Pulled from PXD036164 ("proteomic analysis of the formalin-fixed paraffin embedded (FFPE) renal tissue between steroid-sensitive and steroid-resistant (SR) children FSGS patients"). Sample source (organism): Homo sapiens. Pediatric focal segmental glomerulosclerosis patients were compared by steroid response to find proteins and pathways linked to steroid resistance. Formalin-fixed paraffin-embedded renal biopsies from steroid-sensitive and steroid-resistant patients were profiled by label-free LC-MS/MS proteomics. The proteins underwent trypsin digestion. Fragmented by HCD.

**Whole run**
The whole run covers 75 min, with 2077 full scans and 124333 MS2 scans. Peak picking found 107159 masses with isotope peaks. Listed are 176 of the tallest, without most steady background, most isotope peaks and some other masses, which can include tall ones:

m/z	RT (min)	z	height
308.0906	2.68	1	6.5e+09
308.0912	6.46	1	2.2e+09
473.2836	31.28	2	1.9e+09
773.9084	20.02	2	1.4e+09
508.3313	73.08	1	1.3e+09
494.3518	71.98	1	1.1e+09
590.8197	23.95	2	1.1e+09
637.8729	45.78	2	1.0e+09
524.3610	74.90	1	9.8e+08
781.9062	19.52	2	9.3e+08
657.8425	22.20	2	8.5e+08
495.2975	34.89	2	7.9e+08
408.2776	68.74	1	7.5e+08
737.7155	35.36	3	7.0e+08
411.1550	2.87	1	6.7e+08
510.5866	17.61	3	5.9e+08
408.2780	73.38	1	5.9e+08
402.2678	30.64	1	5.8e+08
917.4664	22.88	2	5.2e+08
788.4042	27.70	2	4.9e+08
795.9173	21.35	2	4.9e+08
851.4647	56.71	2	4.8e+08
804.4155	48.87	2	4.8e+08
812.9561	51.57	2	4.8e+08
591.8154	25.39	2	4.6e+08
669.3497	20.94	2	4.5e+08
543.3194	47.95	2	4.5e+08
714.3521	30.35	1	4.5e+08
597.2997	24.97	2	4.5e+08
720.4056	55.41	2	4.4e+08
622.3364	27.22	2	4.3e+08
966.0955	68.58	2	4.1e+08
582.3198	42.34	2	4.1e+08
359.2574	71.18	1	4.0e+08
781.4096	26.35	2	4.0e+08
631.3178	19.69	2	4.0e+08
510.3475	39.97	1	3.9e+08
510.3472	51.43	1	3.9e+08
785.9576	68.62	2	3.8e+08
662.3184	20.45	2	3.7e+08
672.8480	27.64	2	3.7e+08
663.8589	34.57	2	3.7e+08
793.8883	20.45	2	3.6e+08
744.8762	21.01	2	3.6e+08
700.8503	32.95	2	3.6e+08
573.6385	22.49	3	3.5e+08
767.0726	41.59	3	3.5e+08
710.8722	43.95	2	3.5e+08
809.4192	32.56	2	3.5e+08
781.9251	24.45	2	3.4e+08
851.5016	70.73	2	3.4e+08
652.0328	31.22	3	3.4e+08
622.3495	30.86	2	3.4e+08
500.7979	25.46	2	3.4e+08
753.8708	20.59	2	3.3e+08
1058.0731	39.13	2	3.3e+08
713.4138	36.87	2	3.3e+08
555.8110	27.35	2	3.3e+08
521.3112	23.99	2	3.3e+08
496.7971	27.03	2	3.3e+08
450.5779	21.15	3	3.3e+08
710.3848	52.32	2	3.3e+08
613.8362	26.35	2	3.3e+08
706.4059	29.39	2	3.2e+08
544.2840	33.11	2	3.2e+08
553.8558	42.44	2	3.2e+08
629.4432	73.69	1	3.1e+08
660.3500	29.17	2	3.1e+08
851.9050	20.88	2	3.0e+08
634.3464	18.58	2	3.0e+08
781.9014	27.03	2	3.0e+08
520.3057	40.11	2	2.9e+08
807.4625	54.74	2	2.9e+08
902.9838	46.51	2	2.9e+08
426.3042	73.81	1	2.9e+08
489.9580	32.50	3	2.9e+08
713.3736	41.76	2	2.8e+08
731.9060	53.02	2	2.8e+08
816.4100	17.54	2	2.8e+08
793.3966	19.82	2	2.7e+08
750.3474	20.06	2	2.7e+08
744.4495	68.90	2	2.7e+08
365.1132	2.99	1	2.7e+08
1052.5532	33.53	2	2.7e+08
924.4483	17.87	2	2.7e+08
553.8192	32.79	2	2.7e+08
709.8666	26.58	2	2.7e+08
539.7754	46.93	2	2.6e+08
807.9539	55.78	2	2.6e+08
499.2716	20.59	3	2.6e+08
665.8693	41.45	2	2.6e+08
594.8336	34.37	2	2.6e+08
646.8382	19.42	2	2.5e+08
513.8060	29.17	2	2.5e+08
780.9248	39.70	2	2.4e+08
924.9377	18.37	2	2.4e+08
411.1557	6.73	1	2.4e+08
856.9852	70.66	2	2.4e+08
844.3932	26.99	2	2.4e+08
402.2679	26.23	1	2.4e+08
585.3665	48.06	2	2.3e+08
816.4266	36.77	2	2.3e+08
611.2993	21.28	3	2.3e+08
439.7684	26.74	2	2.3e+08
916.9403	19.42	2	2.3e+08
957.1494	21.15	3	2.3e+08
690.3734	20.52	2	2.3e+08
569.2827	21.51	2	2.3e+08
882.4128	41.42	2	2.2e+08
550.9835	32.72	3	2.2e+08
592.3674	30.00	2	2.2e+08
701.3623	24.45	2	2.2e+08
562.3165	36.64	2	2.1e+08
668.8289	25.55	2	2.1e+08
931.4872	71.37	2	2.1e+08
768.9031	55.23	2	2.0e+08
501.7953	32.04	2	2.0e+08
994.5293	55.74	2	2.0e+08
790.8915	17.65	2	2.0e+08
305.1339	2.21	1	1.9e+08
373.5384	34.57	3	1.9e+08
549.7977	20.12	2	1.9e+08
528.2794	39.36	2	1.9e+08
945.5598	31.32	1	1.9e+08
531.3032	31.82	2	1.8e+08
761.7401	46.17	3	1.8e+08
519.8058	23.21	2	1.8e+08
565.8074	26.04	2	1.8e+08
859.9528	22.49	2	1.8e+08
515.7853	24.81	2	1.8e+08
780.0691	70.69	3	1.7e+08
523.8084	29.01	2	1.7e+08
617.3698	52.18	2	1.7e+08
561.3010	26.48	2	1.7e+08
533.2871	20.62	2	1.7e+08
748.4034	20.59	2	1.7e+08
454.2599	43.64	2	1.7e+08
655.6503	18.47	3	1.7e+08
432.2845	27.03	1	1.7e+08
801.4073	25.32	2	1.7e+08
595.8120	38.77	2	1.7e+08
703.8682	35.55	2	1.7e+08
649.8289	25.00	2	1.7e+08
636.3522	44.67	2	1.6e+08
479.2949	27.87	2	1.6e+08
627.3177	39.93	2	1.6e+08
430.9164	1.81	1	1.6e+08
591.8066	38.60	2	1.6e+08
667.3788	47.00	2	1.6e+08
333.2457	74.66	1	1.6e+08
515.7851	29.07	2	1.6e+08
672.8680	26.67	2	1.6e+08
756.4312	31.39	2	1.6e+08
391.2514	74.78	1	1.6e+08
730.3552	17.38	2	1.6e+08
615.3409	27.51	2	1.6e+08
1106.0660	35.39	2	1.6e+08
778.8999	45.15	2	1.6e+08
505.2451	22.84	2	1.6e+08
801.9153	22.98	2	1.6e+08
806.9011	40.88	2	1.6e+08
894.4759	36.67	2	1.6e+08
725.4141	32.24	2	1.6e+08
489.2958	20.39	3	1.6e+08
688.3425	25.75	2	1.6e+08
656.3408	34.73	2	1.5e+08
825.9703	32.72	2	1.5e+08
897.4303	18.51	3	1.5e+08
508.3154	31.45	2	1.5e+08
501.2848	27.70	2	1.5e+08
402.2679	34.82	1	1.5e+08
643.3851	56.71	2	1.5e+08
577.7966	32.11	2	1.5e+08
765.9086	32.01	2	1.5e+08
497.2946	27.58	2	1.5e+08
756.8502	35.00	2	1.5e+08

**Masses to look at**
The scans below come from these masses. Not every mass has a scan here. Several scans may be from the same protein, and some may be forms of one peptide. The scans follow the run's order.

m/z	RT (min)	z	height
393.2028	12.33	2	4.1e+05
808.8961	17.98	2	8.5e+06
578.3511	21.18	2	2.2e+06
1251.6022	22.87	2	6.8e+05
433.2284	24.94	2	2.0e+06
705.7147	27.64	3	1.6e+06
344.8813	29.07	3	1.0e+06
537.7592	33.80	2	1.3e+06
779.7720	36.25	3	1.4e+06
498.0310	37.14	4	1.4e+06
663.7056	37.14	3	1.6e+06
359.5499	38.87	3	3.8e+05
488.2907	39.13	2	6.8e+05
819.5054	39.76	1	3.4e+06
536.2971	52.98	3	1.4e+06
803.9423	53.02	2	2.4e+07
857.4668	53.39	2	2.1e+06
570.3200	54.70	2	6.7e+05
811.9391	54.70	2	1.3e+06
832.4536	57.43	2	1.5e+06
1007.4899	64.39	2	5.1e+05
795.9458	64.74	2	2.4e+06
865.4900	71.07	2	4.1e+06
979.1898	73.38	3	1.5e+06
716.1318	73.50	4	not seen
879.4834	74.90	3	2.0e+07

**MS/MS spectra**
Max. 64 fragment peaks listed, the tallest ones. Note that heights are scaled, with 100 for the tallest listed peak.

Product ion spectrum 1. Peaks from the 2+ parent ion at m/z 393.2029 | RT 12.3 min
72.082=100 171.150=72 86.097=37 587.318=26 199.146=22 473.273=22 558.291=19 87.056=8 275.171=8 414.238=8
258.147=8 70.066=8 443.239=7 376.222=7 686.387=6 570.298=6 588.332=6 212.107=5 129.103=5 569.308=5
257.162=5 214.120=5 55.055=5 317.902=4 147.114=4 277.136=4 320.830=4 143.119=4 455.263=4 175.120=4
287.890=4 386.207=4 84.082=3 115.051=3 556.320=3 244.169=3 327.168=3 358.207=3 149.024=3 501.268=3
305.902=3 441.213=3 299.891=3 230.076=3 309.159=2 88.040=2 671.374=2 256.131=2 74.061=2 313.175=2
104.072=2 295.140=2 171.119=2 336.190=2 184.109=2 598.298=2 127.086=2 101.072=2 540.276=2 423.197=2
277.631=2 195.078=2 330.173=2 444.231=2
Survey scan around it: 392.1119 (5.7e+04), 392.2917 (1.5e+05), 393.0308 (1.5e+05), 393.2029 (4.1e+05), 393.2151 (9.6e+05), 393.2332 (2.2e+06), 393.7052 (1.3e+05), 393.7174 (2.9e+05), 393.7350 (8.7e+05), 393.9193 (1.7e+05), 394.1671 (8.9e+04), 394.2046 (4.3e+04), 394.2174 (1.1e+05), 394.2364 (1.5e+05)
Best candidate: NDLGNPR [good]
Protein: All-trans-retinol dehydrogenase [NAD(+)] ADH1B (ADH1B, P00325) (or a close relative)
Ion assignments:
- immonium L/I, 86.097
- a1, 87.056
- immonium P, 70.066
- y4, 443.239
- y1, 175.120
- y3, 386.207
- y5, 556.320
- y6-18^2, 327.168
- b2, 230.076
- immonium D, 88.040

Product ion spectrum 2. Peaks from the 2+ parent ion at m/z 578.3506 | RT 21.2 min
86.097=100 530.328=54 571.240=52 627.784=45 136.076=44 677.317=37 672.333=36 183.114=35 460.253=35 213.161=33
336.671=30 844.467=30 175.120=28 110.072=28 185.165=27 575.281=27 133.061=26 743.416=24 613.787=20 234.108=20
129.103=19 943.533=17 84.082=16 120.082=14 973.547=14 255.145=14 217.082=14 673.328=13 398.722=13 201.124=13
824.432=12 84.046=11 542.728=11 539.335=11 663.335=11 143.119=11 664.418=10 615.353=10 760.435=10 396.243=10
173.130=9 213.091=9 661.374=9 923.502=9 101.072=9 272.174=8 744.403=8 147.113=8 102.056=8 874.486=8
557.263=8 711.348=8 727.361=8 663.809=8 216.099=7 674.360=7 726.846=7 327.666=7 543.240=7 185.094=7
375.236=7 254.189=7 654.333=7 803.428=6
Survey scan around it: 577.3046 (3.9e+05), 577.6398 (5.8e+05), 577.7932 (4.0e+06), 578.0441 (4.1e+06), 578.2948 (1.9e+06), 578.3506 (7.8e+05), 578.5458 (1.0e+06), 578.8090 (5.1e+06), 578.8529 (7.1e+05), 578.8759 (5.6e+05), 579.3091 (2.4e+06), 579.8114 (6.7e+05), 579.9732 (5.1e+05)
Best candidate: VLVTGAGK[Formyl]GIGR [speculative]
Protein: L-xylulose reductase (DCXR, Q7Z4W1), if the peptide is right
Ion assignments:
- immonium L/I, 86.097
- b2, 213.161
- y9, 844.467
- y1, 175.120
- a2, 185.165
- y8, 743.416
- y10, 943.533
- y6, 615.353

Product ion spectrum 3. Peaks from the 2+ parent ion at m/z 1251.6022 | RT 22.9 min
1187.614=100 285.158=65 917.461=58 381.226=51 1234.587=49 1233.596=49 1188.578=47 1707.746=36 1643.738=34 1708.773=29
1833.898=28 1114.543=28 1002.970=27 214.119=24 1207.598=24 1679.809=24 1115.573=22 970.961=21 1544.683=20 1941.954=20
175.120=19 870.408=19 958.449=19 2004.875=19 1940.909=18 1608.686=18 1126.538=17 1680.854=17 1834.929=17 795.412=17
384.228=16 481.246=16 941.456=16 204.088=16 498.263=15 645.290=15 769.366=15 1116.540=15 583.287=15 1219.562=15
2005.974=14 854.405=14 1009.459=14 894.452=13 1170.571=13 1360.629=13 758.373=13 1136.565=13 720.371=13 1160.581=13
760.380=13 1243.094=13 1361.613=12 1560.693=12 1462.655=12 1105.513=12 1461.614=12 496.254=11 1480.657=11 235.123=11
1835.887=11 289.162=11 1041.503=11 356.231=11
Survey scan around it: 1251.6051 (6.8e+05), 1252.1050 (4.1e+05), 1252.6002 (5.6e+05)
Best candidate: VNAVNPTVVM[Oxidation]TSM[Oxidation]GQATWSDPHK [firm]
Protein: L-xylulose reductase (DCXR, Q7Z4W1)
Ion assignments:
- b3, 285.158
- y3, 381.226
- y15, 1707.746
- y18^2, 1002.970
- b2, 214.119
- y18-64^2, 970.961
- b15-17, 1544.683
- y7, 870.408
- y14, 1608.686
- y10, 1126.538
- b4, 384.228
- b5-17, 481.246
- y8, 941.456
- b5, 498.263
- y6, 769.366
- y5, 583.287
- precursor-17^2, 1243.094
- y13, 1461.614
- y4, 496.254
- a4, 356.231

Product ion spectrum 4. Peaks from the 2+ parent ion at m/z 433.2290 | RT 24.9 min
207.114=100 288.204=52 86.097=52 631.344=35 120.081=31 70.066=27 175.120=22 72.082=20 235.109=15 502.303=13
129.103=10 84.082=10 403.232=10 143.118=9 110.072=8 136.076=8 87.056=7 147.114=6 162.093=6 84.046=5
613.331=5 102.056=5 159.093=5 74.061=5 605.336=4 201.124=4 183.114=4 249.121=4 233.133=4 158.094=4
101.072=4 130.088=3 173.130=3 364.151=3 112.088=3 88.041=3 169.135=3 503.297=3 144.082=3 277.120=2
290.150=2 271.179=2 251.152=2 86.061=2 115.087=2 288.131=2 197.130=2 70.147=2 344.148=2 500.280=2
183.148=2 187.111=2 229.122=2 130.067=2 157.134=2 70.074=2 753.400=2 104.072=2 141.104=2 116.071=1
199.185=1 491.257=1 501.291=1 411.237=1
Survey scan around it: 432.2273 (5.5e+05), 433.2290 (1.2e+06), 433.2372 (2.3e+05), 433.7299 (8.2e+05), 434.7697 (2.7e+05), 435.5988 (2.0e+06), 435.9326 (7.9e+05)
Best candidate: SFEVN[Deamidated]LR [firm]
Protein: L-xylulose reductase (DCXR, Q7Z4W1)
Ion assignments:
- a2, 207.114
- y2, 288.204
- immonium L/I, 86.097
- y5, 631.344
- immonium F, 120.081
- y1, 175.120
- immonium V, 72.082
- b2, 235.109
- y4, 502.303
- y3, 403.232
- immonium E-18, 84.046
- y5-18, 613.331
- immonium E, 102.056
- internal-EV-28, 201.124
- y1-17, 158.094
- b3, 364.151
- immonium R-17, 112.088
- internal-FE, 277.120
- y2-17, 271.179
- internal-EVN[Deamidated], 344.148
- internal-EV, 229.122

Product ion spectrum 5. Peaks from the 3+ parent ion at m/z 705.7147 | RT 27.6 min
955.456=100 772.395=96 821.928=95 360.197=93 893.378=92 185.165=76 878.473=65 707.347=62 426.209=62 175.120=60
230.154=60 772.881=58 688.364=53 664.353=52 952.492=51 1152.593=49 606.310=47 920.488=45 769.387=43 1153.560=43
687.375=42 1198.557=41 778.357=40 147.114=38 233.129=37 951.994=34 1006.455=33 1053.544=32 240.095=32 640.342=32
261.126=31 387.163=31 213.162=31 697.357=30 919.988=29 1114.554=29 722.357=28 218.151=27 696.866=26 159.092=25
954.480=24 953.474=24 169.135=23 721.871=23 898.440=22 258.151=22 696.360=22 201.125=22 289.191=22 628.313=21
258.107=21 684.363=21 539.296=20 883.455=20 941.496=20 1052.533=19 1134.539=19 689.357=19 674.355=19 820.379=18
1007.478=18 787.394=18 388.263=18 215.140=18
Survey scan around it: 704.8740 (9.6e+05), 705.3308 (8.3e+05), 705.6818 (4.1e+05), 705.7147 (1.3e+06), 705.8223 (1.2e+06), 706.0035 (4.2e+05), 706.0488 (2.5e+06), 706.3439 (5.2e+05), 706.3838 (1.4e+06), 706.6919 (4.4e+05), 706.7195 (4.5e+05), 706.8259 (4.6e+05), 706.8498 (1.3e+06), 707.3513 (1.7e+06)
Best candidate: VIM[Oxidation]IVTDGRPQDSVAEVAAK [firm]
Protein: Matrilin-2 (MATN2, O00339)
Ion assignments:
- y15^2, 772.395
- y16^2, 821.928
- b3, 360.197
- a2, 185.165
- y17^2, 878.473
- y13^2, 664.353
- y18^2+i, 952.492
- y18-64^2+i, 920.488
- y1, 147.114
- y18^2, 951.994
- b2, 213.162
- y18-64^2, 919.988
- y2, 218.151
- y14^2, 721.871
- y2-17, 201.125
- y3, 289.191
- y4, 388.263

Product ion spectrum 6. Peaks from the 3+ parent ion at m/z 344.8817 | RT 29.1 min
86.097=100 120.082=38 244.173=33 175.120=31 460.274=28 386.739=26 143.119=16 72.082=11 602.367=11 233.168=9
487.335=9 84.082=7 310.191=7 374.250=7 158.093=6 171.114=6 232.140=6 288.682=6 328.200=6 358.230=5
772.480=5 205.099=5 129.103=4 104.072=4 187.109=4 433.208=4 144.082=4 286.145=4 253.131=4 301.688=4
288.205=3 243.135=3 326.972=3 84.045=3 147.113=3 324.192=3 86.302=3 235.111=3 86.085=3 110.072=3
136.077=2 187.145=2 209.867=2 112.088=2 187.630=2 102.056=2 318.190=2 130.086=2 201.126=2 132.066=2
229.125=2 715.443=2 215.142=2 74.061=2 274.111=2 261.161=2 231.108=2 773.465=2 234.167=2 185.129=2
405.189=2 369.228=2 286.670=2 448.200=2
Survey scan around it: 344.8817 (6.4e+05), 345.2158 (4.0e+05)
Best candidate: IFGLDIK[Methyl]GR [good]
Protein: Mitochondrial amidoxime reducing component 2 (MTARC2, Q969Z3)
Ion assignments:
- immonium L/I, 86.097
- immonium F, 120.082
- y4^2, 244.173
- y1, 175.120
- y8^2, 460.274
- y7^2, 386.739
- internal-GL-28, 143.119
- y5, 602.367
- a2, 233.168
- y4, 487.335
- y3, 374.250
- y1-17, 158.093
- internal-GL, 171.114
- y2, 232.140
- y6^2, 358.230
- y7, 772.480
- internal-FG, 205.099
- internal-FGLD, 433.208
- y5^2, 301.688
- immonium R-17, 112.088
- y3^2, 187.630
- y6, 715.443
- b2, 261.161

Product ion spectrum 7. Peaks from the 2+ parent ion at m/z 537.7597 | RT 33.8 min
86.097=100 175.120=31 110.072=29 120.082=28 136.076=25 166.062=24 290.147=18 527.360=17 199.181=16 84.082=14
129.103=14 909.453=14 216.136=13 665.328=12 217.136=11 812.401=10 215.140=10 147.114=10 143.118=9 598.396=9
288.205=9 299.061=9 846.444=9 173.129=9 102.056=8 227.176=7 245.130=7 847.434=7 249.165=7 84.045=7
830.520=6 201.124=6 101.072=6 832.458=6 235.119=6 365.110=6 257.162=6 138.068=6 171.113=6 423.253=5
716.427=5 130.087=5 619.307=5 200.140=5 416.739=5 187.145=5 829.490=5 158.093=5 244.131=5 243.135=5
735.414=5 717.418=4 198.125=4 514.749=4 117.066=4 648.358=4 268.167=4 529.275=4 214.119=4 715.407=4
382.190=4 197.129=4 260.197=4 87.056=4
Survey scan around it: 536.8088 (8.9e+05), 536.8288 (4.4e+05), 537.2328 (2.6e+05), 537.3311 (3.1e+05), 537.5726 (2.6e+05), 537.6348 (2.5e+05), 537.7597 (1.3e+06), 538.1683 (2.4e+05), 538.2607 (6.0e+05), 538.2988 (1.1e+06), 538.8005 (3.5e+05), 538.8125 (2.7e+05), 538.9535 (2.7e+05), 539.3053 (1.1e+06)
Best candidate: [Formyl]-HPFFLDDR [good]
Protein: Acid ceramidase (ASAH1, Q13510)
Ion assignments:
- immonium L/I, 86.097
- y1, 175.120
- immonium H, 110.072
- immonium F, 120.082
- b1, 166.062
- y2, 290.147
- y7, 909.453
- y5, 665.328
- internal-PF-28, 217.136
- y6, 812.401
- internal-PF, 245.130
- a2, 235.119
- a1, 138.068
- y1-17, 158.093
- a3, 382.190

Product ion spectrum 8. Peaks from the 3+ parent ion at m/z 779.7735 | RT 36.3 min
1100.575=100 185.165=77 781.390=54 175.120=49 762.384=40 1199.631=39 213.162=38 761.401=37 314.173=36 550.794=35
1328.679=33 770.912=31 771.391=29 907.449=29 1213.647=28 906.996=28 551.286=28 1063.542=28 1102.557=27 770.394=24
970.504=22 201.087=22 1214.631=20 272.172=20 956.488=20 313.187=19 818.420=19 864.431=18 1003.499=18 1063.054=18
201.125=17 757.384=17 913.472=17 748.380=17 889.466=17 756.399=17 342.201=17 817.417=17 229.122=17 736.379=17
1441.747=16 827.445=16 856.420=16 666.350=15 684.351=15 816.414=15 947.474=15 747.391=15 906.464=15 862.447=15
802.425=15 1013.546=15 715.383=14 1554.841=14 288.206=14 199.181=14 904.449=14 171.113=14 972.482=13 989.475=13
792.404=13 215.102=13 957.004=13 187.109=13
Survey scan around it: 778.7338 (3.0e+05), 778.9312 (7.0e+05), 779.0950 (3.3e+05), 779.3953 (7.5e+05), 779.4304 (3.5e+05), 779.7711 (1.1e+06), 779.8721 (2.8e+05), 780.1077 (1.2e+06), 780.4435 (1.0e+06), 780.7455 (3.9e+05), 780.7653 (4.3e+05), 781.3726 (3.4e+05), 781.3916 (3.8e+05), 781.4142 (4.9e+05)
Best candidate: LVGQGASAVLLDLPNSGGEAQAK[Methyl]K [speculative]; else LVGQGASAVLLDLPNSGGE[Methyl]AQAKK [speculative]
Protein: 3-hydroxyacyl-CoA dehydrogenase type-2 (HSD17B10, Q99714), if the peptide is right
Ion assignments for the leading candidate:
- y11, 1100.575
- a2, 185.165
- b2, 213.162
- y11^2, 550.794
- y13, 1328.679
- y12, 1213.647
- y20^2, 970.504
- y10, 1003.499
- y22^2, 1063.054
- y9, 889.466
- internal-LLD, 342.201
- y14, 1441.747
- y16^2, 827.445
- b8-18, 666.350
- b8, 684.351
- y8, 802.425
- y15, 1554.841

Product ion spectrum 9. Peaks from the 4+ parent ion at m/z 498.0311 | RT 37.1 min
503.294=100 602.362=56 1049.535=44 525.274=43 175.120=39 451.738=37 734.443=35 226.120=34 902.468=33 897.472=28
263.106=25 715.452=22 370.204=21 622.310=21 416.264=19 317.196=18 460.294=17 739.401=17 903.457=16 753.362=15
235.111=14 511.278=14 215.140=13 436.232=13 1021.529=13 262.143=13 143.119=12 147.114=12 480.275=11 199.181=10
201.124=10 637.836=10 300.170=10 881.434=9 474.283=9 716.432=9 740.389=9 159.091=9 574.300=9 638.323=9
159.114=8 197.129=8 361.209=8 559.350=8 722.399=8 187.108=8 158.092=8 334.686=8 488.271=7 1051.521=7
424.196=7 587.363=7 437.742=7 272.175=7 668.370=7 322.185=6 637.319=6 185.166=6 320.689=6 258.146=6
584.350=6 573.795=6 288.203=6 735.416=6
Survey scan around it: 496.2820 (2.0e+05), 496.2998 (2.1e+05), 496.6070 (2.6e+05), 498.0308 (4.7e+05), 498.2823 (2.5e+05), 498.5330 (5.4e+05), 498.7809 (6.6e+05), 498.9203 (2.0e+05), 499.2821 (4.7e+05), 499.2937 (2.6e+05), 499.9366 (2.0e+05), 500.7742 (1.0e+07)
Best candidate: FRHNIAYFPQIVSVAAR [firm]
Protein: Isochorismatase domain-containing protein 2 (ISOC2, Q96AB3)
Ion assignments:
- y5, 503.294
- y6, 602.362
- b8, 1049.535
- b8^2, 525.274
- y1, 175.120
- b7^2, 451.738
- internal-PQ, 226.120
- b7, 902.468
- y7, 715.452
- b6^2, 370.204
- y4, 416.264
- y3, 317.196
- b6, 739.401
- internal-AY, 235.111
- internal-HNIA, 436.232
- b10^2, 637.836
- y3-17, 300.170
- b9^2+i, 574.300
- internal-VS-28, 159.114
- internal-VS, 187.108
- y1-17, 158.092
- b5^2, 334.686
- b5, 668.370
- internal-SVA, 258.146
- y6-18, 584.350
- b9^2, 573.795

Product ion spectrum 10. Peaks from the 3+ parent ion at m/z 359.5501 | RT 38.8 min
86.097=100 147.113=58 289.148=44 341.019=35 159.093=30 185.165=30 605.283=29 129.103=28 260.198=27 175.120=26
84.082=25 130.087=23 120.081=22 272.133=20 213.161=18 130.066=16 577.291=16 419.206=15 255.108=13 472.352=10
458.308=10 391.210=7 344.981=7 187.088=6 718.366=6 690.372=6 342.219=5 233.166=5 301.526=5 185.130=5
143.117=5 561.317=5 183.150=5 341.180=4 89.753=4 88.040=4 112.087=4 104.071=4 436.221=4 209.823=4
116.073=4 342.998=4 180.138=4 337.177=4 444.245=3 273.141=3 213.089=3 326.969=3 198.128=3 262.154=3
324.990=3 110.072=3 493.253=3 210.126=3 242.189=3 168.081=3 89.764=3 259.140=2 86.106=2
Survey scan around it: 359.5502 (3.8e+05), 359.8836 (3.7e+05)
Best candidate: DRFWLVIK [firm]
Protein: Mitochondrial amidoxime reducing component 2 (MTARC2, Q969Z3)
Ion assignments:
- immonium L/I, 86.097
- y1, 147.113
- immonium W, 159.093
- internal-LV-28, 185.165
- b4, 605.283
- y1-18, 129.103
- y2, 260.198
- immonium K-17, 84.082
- y1-17, 130.087
- immonium F, 120.081
- b2, 272.133
- internal-LV, 213.161
- a4, 577.291
- b3, 419.206
- b2-17, 255.108
- y4, 472.352
- a3, 391.210
- b5, 718.366
- a5, 690.372
- a1, 88.040
- immonium R-17, 112.087
- y3^2, 180.138
- y2-18, 242.189

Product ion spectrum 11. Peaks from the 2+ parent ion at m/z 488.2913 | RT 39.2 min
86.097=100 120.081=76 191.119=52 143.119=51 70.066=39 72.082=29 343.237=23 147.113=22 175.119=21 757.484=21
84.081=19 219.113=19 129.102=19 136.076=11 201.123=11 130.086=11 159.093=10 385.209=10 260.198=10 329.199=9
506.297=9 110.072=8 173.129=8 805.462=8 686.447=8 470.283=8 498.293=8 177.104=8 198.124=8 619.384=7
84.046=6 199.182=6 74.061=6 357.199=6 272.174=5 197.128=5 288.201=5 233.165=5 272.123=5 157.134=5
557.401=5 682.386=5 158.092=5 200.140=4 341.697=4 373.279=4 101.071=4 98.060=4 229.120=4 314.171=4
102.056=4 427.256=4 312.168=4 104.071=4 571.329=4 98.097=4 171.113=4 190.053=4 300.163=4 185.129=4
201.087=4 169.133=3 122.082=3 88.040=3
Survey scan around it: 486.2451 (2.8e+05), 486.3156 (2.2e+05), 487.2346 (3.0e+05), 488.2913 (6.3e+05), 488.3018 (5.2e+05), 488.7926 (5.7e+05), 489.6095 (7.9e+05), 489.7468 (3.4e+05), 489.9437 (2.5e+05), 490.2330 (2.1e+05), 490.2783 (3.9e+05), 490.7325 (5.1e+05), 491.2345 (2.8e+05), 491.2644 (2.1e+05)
Best candidate: [Carbamidomethyl]-LWIYPVK [good]
Protein: Mitochondrial amidoxime reducing component 2 (MTARC2, Q969Z3) (or a close relative)
Ion assignments:
- immonium L/I, 86.097
- a1, 143.119
- immonium P, 70.066
- immonium V, 72.082
- y3, 343.237
- y1, 147.113
- immonium K-17, 84.081
- y1-18, 129.102
- immonium Y, 136.076
- y1-17, 130.086
- immonium W, 159.093
- a2, 329.199
- y4, 506.297
- y6, 805.462
- b3, 470.283
- y5, 619.384
- b2, 357.199
- internal-PV, 197.128
- b1, 171.113
- internal-PV-28, 169.133

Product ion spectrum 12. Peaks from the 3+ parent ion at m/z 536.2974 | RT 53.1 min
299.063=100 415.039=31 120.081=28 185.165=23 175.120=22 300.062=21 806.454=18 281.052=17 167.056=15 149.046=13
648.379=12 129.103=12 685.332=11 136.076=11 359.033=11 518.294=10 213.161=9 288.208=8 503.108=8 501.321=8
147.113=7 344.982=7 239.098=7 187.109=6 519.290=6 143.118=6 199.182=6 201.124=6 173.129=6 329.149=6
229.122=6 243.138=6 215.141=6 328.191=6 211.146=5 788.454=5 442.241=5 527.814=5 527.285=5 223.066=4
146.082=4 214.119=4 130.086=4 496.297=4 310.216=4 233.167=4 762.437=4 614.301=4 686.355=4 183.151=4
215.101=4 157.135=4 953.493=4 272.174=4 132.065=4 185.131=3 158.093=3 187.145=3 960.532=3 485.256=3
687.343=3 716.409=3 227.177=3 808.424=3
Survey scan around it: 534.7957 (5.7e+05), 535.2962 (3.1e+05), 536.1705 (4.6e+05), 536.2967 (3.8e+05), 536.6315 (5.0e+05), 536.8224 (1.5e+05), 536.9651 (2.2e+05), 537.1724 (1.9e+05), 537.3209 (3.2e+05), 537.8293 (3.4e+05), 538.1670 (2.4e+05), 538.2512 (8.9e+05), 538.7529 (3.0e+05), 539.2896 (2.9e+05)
Best candidate: VLDVNLM[Oxidation]GTFNVIR [firm]
Protein: 3-hydroxyacyl-CoA dehydrogenase type-2 (HSD17B10, Q99714)
Ion assignments:
- immonium F, 120.081
- a2, 185.165
- y1, 175.120
- y7, 806.454
- y5, 648.379
- b2, 213.161
- y2, 288.208
- y4, 501.321
- internal-DVN, 329.149
- b3, 328.191
- y7-18, 788.454
- y8, 953.493
- y1-17, 158.093

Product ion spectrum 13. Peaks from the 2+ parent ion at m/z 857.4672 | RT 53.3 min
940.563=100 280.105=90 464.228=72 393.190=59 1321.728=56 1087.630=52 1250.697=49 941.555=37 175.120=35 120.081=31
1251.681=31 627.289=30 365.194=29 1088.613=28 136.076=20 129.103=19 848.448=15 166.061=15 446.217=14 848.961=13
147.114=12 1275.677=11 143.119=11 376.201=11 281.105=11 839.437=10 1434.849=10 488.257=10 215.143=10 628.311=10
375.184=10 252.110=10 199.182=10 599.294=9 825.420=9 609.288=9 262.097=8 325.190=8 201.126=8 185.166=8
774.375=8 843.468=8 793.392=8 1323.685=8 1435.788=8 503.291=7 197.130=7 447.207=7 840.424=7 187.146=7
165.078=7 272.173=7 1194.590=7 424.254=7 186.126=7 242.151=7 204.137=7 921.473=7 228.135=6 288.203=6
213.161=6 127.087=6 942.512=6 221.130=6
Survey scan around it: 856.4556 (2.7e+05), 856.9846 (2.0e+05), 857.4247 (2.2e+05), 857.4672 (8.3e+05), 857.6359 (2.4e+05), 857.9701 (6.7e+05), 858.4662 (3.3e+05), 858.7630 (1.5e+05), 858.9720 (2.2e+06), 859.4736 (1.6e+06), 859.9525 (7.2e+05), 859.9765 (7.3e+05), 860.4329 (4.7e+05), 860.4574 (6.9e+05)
Compared with scan 9, this peptide measures about 275.18 Da lighter. Recurring here: that scan's y1 and y5. Shifted by that mass: scan 9's b5 to 393.190 (b3 here), b6 to 464.228 (b4 here), b7 to 627.289 (b5 here).
Best candidate: [Formyl]-HNIAYFPQIVSVAAR [good]
Protein: Isochorismatase domain-containing protein 2 (ISOC2, Q96AB3)
Ion assignments:
- y9, 940.563
- b2, 280.105
- b4, 464.228
- b3, 393.190
- y12, 1321.728
- y10, 1087.630
- y11, 1250.697
- y1, 175.120
- immonium F, 120.081
- b5, 627.289
- a3, 365.194
- immonium Y, 136.076
- precursor-18^2, 848.448
- b1, 166.061
- b4-18, 446.217
- b3-18, 375.184
- a2, 252.110
- a5, 599.294
- b5-18, 609.288
- b2-18, 262.097
- internal-IV-28, 185.166
- y5, 503.291
- b4-17, 447.207
- b10-17, 1194.590
- internal-QI, 242.151
- internal-NI, 228.135
- internal-IV, 213.161

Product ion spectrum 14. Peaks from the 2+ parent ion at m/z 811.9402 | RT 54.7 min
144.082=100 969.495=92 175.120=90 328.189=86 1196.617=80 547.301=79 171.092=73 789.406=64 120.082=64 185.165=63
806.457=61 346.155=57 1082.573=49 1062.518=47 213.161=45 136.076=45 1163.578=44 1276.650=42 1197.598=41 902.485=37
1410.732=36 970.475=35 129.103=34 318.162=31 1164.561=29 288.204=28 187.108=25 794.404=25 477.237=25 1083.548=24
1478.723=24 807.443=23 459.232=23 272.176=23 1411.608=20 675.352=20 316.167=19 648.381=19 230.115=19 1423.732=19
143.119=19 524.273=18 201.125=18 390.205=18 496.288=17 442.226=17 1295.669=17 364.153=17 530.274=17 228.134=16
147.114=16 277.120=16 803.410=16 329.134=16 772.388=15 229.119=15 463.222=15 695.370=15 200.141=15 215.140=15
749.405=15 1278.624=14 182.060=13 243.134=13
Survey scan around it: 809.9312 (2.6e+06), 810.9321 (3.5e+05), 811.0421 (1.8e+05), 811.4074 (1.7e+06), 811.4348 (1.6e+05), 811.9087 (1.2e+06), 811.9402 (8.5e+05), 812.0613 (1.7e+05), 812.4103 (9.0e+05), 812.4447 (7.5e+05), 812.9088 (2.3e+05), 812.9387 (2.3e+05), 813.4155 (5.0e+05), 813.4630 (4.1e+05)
Relative to scan 12, this peptide measures about 16.00 Da heavier. Shared peaks include scan 12's b2, b3, y1, y2, y5 and y7. Shifted by that mass: scan 12's y8 to 969.495.
Best candidate: VLDVNLM[Dioxidation]GTFNVIR [good]
Protein: 3-hydroxyacyl-CoA dehydrogenase type-2 (HSD17B10, Q99714)
Ion assignments:
- y8, 969.495
- y1, 175.120
- b3, 328.189
- y10, 1196.617
- immonium F, 120.082
- a2, 185.165
- y7, 806.457
- y9, 1082.573
- b2, 213.161
- y12, 1410.732
- y2, 288.204
- y5, 648.381
- b5-17, 524.273
- y11, 1295.669

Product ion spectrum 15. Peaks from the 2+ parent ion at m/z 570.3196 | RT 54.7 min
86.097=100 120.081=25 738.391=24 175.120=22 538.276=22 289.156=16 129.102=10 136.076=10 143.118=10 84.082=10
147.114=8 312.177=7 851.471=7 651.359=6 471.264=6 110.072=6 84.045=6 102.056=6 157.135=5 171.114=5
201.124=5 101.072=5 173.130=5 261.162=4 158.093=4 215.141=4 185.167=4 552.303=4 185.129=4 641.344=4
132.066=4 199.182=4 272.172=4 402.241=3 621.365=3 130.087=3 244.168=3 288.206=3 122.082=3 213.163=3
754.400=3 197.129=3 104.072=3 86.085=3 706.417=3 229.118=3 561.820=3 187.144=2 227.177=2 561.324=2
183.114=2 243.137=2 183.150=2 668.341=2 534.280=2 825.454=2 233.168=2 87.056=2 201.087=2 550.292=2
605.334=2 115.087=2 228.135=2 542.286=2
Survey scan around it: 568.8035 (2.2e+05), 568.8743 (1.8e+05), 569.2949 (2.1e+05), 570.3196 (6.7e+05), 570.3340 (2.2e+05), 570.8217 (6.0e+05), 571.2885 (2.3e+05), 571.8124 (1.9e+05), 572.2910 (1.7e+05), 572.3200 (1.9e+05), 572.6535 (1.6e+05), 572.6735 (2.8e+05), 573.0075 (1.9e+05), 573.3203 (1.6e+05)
Best candidate: [Formyl]-FLLSLPEHR [fair]
Protein: 26S proteasome non-ATPase regulatory subunit 6 (PSMD6, Q15008), if the peptide is right
Ion assignments:
- immonium L/I, 86.097
- immonium F, 120.081
- y6, 738.391
- y1, 175.120
- y4, 538.276
- b2, 289.156
- y2, 312.177
- y7, 851.471
- y5, 651.359
- b4-18, 471.264
- immonium H, 110.072
- immonium E-18, 84.045
- immonium E, 102.056
- internal-LS, 201.124
- internal-LS-28, 173.130
- a2, 261.162
- y1-17, 158.093
- internal-LL-28, 199.182
- b3, 402.241
- internal-LL, 227.177
- internal-LS-18, 183.114

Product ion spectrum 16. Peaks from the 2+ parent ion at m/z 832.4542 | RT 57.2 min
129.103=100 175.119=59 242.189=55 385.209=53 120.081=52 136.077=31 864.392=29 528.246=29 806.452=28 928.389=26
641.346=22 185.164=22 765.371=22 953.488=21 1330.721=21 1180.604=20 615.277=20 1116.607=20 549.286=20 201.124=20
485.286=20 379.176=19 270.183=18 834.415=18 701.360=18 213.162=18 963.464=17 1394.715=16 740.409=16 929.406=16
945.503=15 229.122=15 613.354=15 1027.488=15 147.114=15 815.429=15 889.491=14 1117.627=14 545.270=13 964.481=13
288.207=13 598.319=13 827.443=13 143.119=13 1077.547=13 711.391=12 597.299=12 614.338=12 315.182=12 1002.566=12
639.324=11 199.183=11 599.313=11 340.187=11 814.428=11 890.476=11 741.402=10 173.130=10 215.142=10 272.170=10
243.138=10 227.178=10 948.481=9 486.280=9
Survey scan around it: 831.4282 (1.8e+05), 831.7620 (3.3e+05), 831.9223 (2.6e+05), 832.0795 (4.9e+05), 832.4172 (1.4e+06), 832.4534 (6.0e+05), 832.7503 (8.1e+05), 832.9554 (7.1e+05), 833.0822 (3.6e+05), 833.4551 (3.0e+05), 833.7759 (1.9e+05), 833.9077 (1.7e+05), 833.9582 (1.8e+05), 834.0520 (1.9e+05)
Relative to scan 12, this peptide measures about 57.02 Da heavier. Shared peaks include that scan's y1, y2, y7 and y8. Shifted by that mass: that scan's b2 to 270.183, b3 to 385.209.
Best candidate: [Carbamidomethyl]-VLDVNLM[Oxidation]GTFNVIR [fair]
Protein: 3-hydroxyacyl-CoA dehydrogenase type-2 (HSD17B10, Q99714), if the peptide is right
Ion assignments:
- a1, 129.103
- y1, 175.119
- a2, 242.189
- b3, 385.209
- immonium F, 120.081
- y7, 806.452
- y8, 953.488
- y12-64, 1330.721
- y10, 1180.604
- b2, 270.183
- y12, 1394.715
- y8-64, 889.491
- y2, 288.207
- b5, 598.319

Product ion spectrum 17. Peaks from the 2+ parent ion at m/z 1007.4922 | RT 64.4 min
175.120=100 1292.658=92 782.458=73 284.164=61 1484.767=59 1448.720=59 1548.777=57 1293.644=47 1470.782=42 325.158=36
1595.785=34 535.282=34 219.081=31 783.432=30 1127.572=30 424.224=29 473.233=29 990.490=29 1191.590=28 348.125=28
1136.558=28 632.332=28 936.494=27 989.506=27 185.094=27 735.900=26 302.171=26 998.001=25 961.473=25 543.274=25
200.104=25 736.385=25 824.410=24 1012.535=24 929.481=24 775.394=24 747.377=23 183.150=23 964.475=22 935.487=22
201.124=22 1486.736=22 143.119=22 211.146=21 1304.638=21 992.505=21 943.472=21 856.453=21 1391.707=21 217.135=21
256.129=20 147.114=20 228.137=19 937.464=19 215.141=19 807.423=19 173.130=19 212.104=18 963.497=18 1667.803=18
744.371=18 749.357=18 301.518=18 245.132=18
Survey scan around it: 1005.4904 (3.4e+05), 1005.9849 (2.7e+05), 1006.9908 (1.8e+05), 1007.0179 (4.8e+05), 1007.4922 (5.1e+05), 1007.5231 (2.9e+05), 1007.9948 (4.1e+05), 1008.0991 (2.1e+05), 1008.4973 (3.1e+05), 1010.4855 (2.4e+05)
Best candidate: M[Oxidation]AEAFGVGVEFIDQELSR [firm]
Protein: 26S proteasome non-ATPase regulatory subunit 6 (PSMD6, Q15008)
Ion assignments:
- y1, 175.120
- y11, 1292.658
- y13, 1448.720
- y14, 1595.785
- b2, 219.081
- y8-17, 990.490
- b3, 348.125
- y9, 1136.558
- y5, 632.332
- y8-18, 989.506
- y6, 747.377
- y12, 1391.707

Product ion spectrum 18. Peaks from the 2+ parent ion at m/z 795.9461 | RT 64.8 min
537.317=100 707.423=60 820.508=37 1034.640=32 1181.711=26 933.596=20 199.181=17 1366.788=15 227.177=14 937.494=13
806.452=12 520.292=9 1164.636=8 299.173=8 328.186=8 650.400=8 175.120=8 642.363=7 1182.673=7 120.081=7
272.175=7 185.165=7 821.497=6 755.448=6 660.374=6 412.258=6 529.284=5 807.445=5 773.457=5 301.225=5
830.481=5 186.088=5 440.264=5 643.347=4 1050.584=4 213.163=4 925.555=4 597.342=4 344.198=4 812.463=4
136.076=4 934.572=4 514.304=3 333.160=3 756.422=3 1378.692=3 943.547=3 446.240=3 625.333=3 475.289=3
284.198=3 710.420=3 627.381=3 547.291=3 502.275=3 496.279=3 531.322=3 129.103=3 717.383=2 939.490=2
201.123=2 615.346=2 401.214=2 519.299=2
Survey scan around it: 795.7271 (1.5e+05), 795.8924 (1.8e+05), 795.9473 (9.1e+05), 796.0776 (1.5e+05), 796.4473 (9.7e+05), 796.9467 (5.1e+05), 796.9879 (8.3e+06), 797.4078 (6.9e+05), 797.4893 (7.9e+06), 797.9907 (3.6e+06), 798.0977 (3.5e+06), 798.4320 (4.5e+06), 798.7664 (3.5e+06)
Compared with scan 12, this peptide measures about 15.99 Da lighter. Shared peaks include that scan's b2, b3, y1 and y7. Moved by the same mass: that scan's y8 to 937.494.
Best candidate: VLDVNLMGTFNVIR [good]
Protein: 3-hydroxyacyl-CoA dehydrogenase type-2 (HSD17B10, Q99714)
Ion assignments:
- y8, 937.494
- y7, 806.452
- y10, 1164.636
- b3, 328.186
- y1, 175.120
- immonium F, 120.081
- a2, 185.165
- y9, 1050.584
- b2, 213.163
- y12, 1378.692

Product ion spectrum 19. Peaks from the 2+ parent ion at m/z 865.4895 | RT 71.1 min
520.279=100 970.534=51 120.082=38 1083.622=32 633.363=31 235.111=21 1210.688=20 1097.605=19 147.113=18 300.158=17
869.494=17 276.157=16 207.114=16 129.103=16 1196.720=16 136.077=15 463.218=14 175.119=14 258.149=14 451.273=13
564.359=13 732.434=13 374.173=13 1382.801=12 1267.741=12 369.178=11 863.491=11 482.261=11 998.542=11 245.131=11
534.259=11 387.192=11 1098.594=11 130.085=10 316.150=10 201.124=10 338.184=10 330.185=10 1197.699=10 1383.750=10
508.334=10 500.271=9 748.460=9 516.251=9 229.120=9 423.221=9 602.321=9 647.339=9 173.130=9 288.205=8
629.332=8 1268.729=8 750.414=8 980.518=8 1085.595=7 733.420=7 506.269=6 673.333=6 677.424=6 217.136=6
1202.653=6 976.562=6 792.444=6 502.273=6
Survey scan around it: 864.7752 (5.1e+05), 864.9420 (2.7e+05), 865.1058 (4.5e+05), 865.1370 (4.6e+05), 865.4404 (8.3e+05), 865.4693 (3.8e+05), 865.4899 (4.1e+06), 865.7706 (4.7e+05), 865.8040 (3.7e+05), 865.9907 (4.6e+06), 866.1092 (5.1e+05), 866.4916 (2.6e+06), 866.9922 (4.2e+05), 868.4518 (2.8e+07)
Best candidate: FSLDALITHVLPFEK [firm]
Protein: All-trans-retinol dehydrogenase [NAD(+)] ADH1B (ADH1B, P00325) (or a close relative)
Ion assignments:
- y4, 520.279
- y8, 970.534
- immonium F, 120.082
- y9, 1083.622
- y5, 633.363
- b2, 235.111
- b11, 1210.688
- b10, 1097.605
- y1, 147.113
- internal-LDA, 300.158
- y7, 869.494
- y2, 276.157
- a2, 207.114
- y1-18, 129.103
- y10, 1196.720
- b4, 463.218
- y2-18, 258.149
- y6, 732.434
- internal-PFE, 374.173
- y11, 1267.741
- b9, 998.542
- internal-PF, 245.131
- b5, 534.259
- internal-SLDA, 387.192
- y1-17, 130.085
- internal-SLD, 316.150
- internal-SL, 201.124
- internal-THV, 338.184
- b3-18, 330.185
- b5-18, 516.251
- internal-LD, 229.120
- y3, 423.221
- b6, 647.339
- internal-SL-28, 173.130
- b6-18, 629.332
- b9-18, 980.518
- internal-PF-28, 217.136
- y4-18, 502.273

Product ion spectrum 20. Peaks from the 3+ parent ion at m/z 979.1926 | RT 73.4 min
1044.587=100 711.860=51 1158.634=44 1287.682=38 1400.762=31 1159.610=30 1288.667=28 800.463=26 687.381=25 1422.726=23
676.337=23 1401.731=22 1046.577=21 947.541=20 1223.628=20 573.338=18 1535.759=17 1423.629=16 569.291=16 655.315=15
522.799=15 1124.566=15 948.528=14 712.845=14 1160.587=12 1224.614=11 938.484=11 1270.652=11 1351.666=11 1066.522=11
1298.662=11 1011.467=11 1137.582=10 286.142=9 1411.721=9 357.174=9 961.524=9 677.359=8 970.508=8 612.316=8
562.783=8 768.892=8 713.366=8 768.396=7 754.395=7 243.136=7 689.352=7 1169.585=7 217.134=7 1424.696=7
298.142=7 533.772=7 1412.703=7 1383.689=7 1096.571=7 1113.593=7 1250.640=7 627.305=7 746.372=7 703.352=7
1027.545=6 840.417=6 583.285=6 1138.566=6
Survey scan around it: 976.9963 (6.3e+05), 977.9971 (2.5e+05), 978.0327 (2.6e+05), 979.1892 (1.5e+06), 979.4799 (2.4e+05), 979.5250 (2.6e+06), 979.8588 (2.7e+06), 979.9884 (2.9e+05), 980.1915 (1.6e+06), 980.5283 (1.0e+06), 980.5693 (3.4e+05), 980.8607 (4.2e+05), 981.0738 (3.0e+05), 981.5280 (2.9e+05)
Best candidate: LGDPAEYAH[Carbamidomethyl]LVQAIIENPFLNGEVIR [fair]
Protein: 3-hydroxyacyl-CoA dehydrogenase type-2 (HSD17B10, Q99714), if the peptide is right
Ion assignments:
- y9, 1044.587
- b13^2, 711.860
- y10, 1158.634
- y11, 1287.682
- y12, 1400.762
- y7, 800.463
- y6, 687.381
- b13, 1422.726
- b12^2, 676.337
- y8, 947.541
- b11, 1223.628
- y5, 573.338
- b14, 1535.759
- y9^2, 522.799
- b10, 1124.566
- y11-17, 1270.652
- b12, 1351.666
- b9, 1011.467
- b3, 286.142
- y25^2, 1411.721
- b11^2, 612.316
- b10^2, 562.783
- b14^2+i, 768.892
- b14^2, 768.396
- internal-IE, 243.136
- internal-PAE, 298.142
- b13-17^2, 703.352
- y9-17, 1027.545
- b6, 583.285

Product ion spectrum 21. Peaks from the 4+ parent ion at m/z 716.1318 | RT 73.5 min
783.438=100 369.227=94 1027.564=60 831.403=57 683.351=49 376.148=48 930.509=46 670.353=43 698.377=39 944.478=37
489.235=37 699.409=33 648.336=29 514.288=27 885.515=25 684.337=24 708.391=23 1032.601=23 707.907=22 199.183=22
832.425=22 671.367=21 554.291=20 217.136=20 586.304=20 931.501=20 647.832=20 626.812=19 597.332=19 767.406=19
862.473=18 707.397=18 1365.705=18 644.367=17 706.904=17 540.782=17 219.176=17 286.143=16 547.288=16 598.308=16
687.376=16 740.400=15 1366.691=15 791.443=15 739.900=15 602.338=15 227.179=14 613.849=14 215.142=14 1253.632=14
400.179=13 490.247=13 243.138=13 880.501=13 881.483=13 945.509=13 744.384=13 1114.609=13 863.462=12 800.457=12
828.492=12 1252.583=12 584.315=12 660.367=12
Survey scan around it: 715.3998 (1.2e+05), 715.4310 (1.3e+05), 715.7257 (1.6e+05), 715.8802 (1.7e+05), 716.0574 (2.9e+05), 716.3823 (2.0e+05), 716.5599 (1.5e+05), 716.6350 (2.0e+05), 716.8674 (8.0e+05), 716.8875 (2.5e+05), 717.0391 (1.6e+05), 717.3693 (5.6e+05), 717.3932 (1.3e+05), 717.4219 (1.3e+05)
Best candidate: unknown

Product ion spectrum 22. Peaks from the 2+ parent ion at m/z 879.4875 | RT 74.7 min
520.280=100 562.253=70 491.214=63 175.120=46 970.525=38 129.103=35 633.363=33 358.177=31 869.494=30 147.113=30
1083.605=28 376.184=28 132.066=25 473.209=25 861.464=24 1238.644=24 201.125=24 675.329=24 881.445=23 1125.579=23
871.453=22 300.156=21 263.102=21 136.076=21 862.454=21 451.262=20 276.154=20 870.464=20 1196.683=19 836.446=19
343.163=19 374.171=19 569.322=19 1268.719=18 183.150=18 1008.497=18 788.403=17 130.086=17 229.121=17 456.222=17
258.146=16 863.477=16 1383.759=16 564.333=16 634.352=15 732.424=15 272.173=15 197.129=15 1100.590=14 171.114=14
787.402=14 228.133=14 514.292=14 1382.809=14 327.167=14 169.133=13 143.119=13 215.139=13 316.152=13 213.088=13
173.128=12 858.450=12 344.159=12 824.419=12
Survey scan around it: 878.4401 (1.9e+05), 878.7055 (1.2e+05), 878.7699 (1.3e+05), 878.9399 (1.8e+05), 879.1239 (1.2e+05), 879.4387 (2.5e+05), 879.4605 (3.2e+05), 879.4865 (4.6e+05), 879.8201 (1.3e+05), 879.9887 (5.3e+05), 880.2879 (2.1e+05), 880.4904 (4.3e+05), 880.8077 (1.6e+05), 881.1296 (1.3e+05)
Against scan 19, the neutral mass is about 28.00 Da heavier. Shared peaks include scan 19's y1, y2, y4, y5, y6, y7, y8 and y9. Moved by the same mass: that scan's b2 to 263.102, b4 to 491.214, b5 to 562.253, b6 to 675.329, b10 to 1125.579.
Best candidate: [Formyl]-FSLDALITHVLPFEK [good]
Protein: All-trans-retinol dehydrogenase [NAD(+)] ADH1B (ADH1B, P00325) (or a close relative)
Ion assignments:
- y4, 520.280
- b5, 562.253
- b4, 491.214
- y8, 970.525
- y1-18, 129.103
- y5, 633.363
- b3-18, 358.177
- y7, 869.494
- y1, 147.113
- y9, 1083.605
- b3, 376.184
- b4-18, 473.209
- b6, 675.329
- b10, 1125.579
- b8-18, 871.453
- internal-LDA, 300.156
- b2, 263.102
- internal-ITHV, 451.262
- y2, 276.154
- precursor-18^2, 870.464
- y10, 1196.683
- internal-PFE, 374.171
- b9-18, 1008.497
- y1-17, 130.086
- y2-18, 258.146
- y6, 732.424
- internal-IT-18, 197.129
- internal-IT, 215.139

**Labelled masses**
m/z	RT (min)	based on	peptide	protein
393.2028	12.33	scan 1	NDLGNPR	ADH1B (or a close relative)
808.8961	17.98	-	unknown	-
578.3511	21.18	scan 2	VLVTGAGK[Formyl]GIGR (only a guess)	DCXR, if the peptide is right
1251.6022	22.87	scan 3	VNAVNPTVVM[Oxidation]TSM[Oxidation]GQATWSDPHK	DCXR
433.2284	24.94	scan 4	SFEVN[Deamidated]LR	DCXR
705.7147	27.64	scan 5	VIM[Oxidation]IVTDGRPQDSVAEVAAK	MATN2
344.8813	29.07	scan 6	IFGLDIK[Methyl]GR	MTARC2
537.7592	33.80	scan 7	[Formyl]-HPFFLDDR	ASAH1
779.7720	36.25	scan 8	LVGQGASAVLLDLPNSGGEAQAK[Methyl]K (only a guess)	HSD17B10, if the peptide is right
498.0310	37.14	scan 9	FRHNIAYFPQIVSVAAR	ISOC2
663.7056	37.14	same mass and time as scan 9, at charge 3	FRHNIAYFPQIVSVAAR	ISOC2
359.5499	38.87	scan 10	DRFWLVIK	MTARC2
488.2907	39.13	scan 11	[Carbamidomethyl]-LWIYPVK	MTARC2 (or a close relative)
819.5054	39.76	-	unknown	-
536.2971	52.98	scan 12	VLDVNLM[Oxidation]GTFNVIR	HSD17B10
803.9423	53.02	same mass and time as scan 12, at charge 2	VLDVNLM[Oxidation]GTFNVIR	HSD17B10
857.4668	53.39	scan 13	[Formyl]-HNIAYFPQIVSVAAR	ISOC2
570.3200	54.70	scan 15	[Formyl]-FLLSLPEHR (uncertain)	PSMD6, if the peptide is right
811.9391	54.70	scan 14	VLDVNLM[Dioxidation]GTFNVIR	HSD17B10
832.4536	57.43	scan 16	[Carbamidomethyl]-VLDVNLM[Oxidation]GTFNVIR (uncertain)	HSD17B10, if the peptide is right
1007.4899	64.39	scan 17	M[Oxidation]AEAFGVGVEFIDQELSR	PSMD6
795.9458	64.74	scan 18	VLDVNLMGTFNVIR	HSD17B10
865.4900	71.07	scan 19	FSLDALITHVLPFEK	ADH1B (or a close relative)
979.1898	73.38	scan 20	LGDPAEYAH[Carbamidomethyl]LVQAIIENPFLNGEVIR (uncertain)	HSD17B10, if the peptide is right
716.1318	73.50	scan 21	unknown	-
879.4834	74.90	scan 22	[Formyl]-FSLDALITHVLPFEK	ADH1B (or a close relative)

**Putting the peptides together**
- Scans 1, 19 and 22: 2 peptides of All-trans-retinol dehydrogenase [NAD(+)] ADH1B (ADH1B, P00325). These scans cover residues 115-121 and 341-355 of its 375 residues. Each could also come from a close relative.
- Scans 3 and 4: 2 peptides of L-xylulose reductase (DCXR, Q7Z4W1). These scans cover residues 103-109 and 174-196 of its 244 residues. Scan 2 may belong here too.
- Scans 6, 10 and 11: 3 peptides of Mitochondrial amidoxime reducing component 2 (MTARC2, Q969Z3). These scans cover residues 60-66, 90-97 and 150-158 of its 335 residues. 1 of the peptides could also come from a close relative.
- Scans 9 and 13: 2 peptides of Isochorismatase domain-containing protein 2 (ISOC2, Q96AB3). These scans cover residues 27-43 of its 205 residues.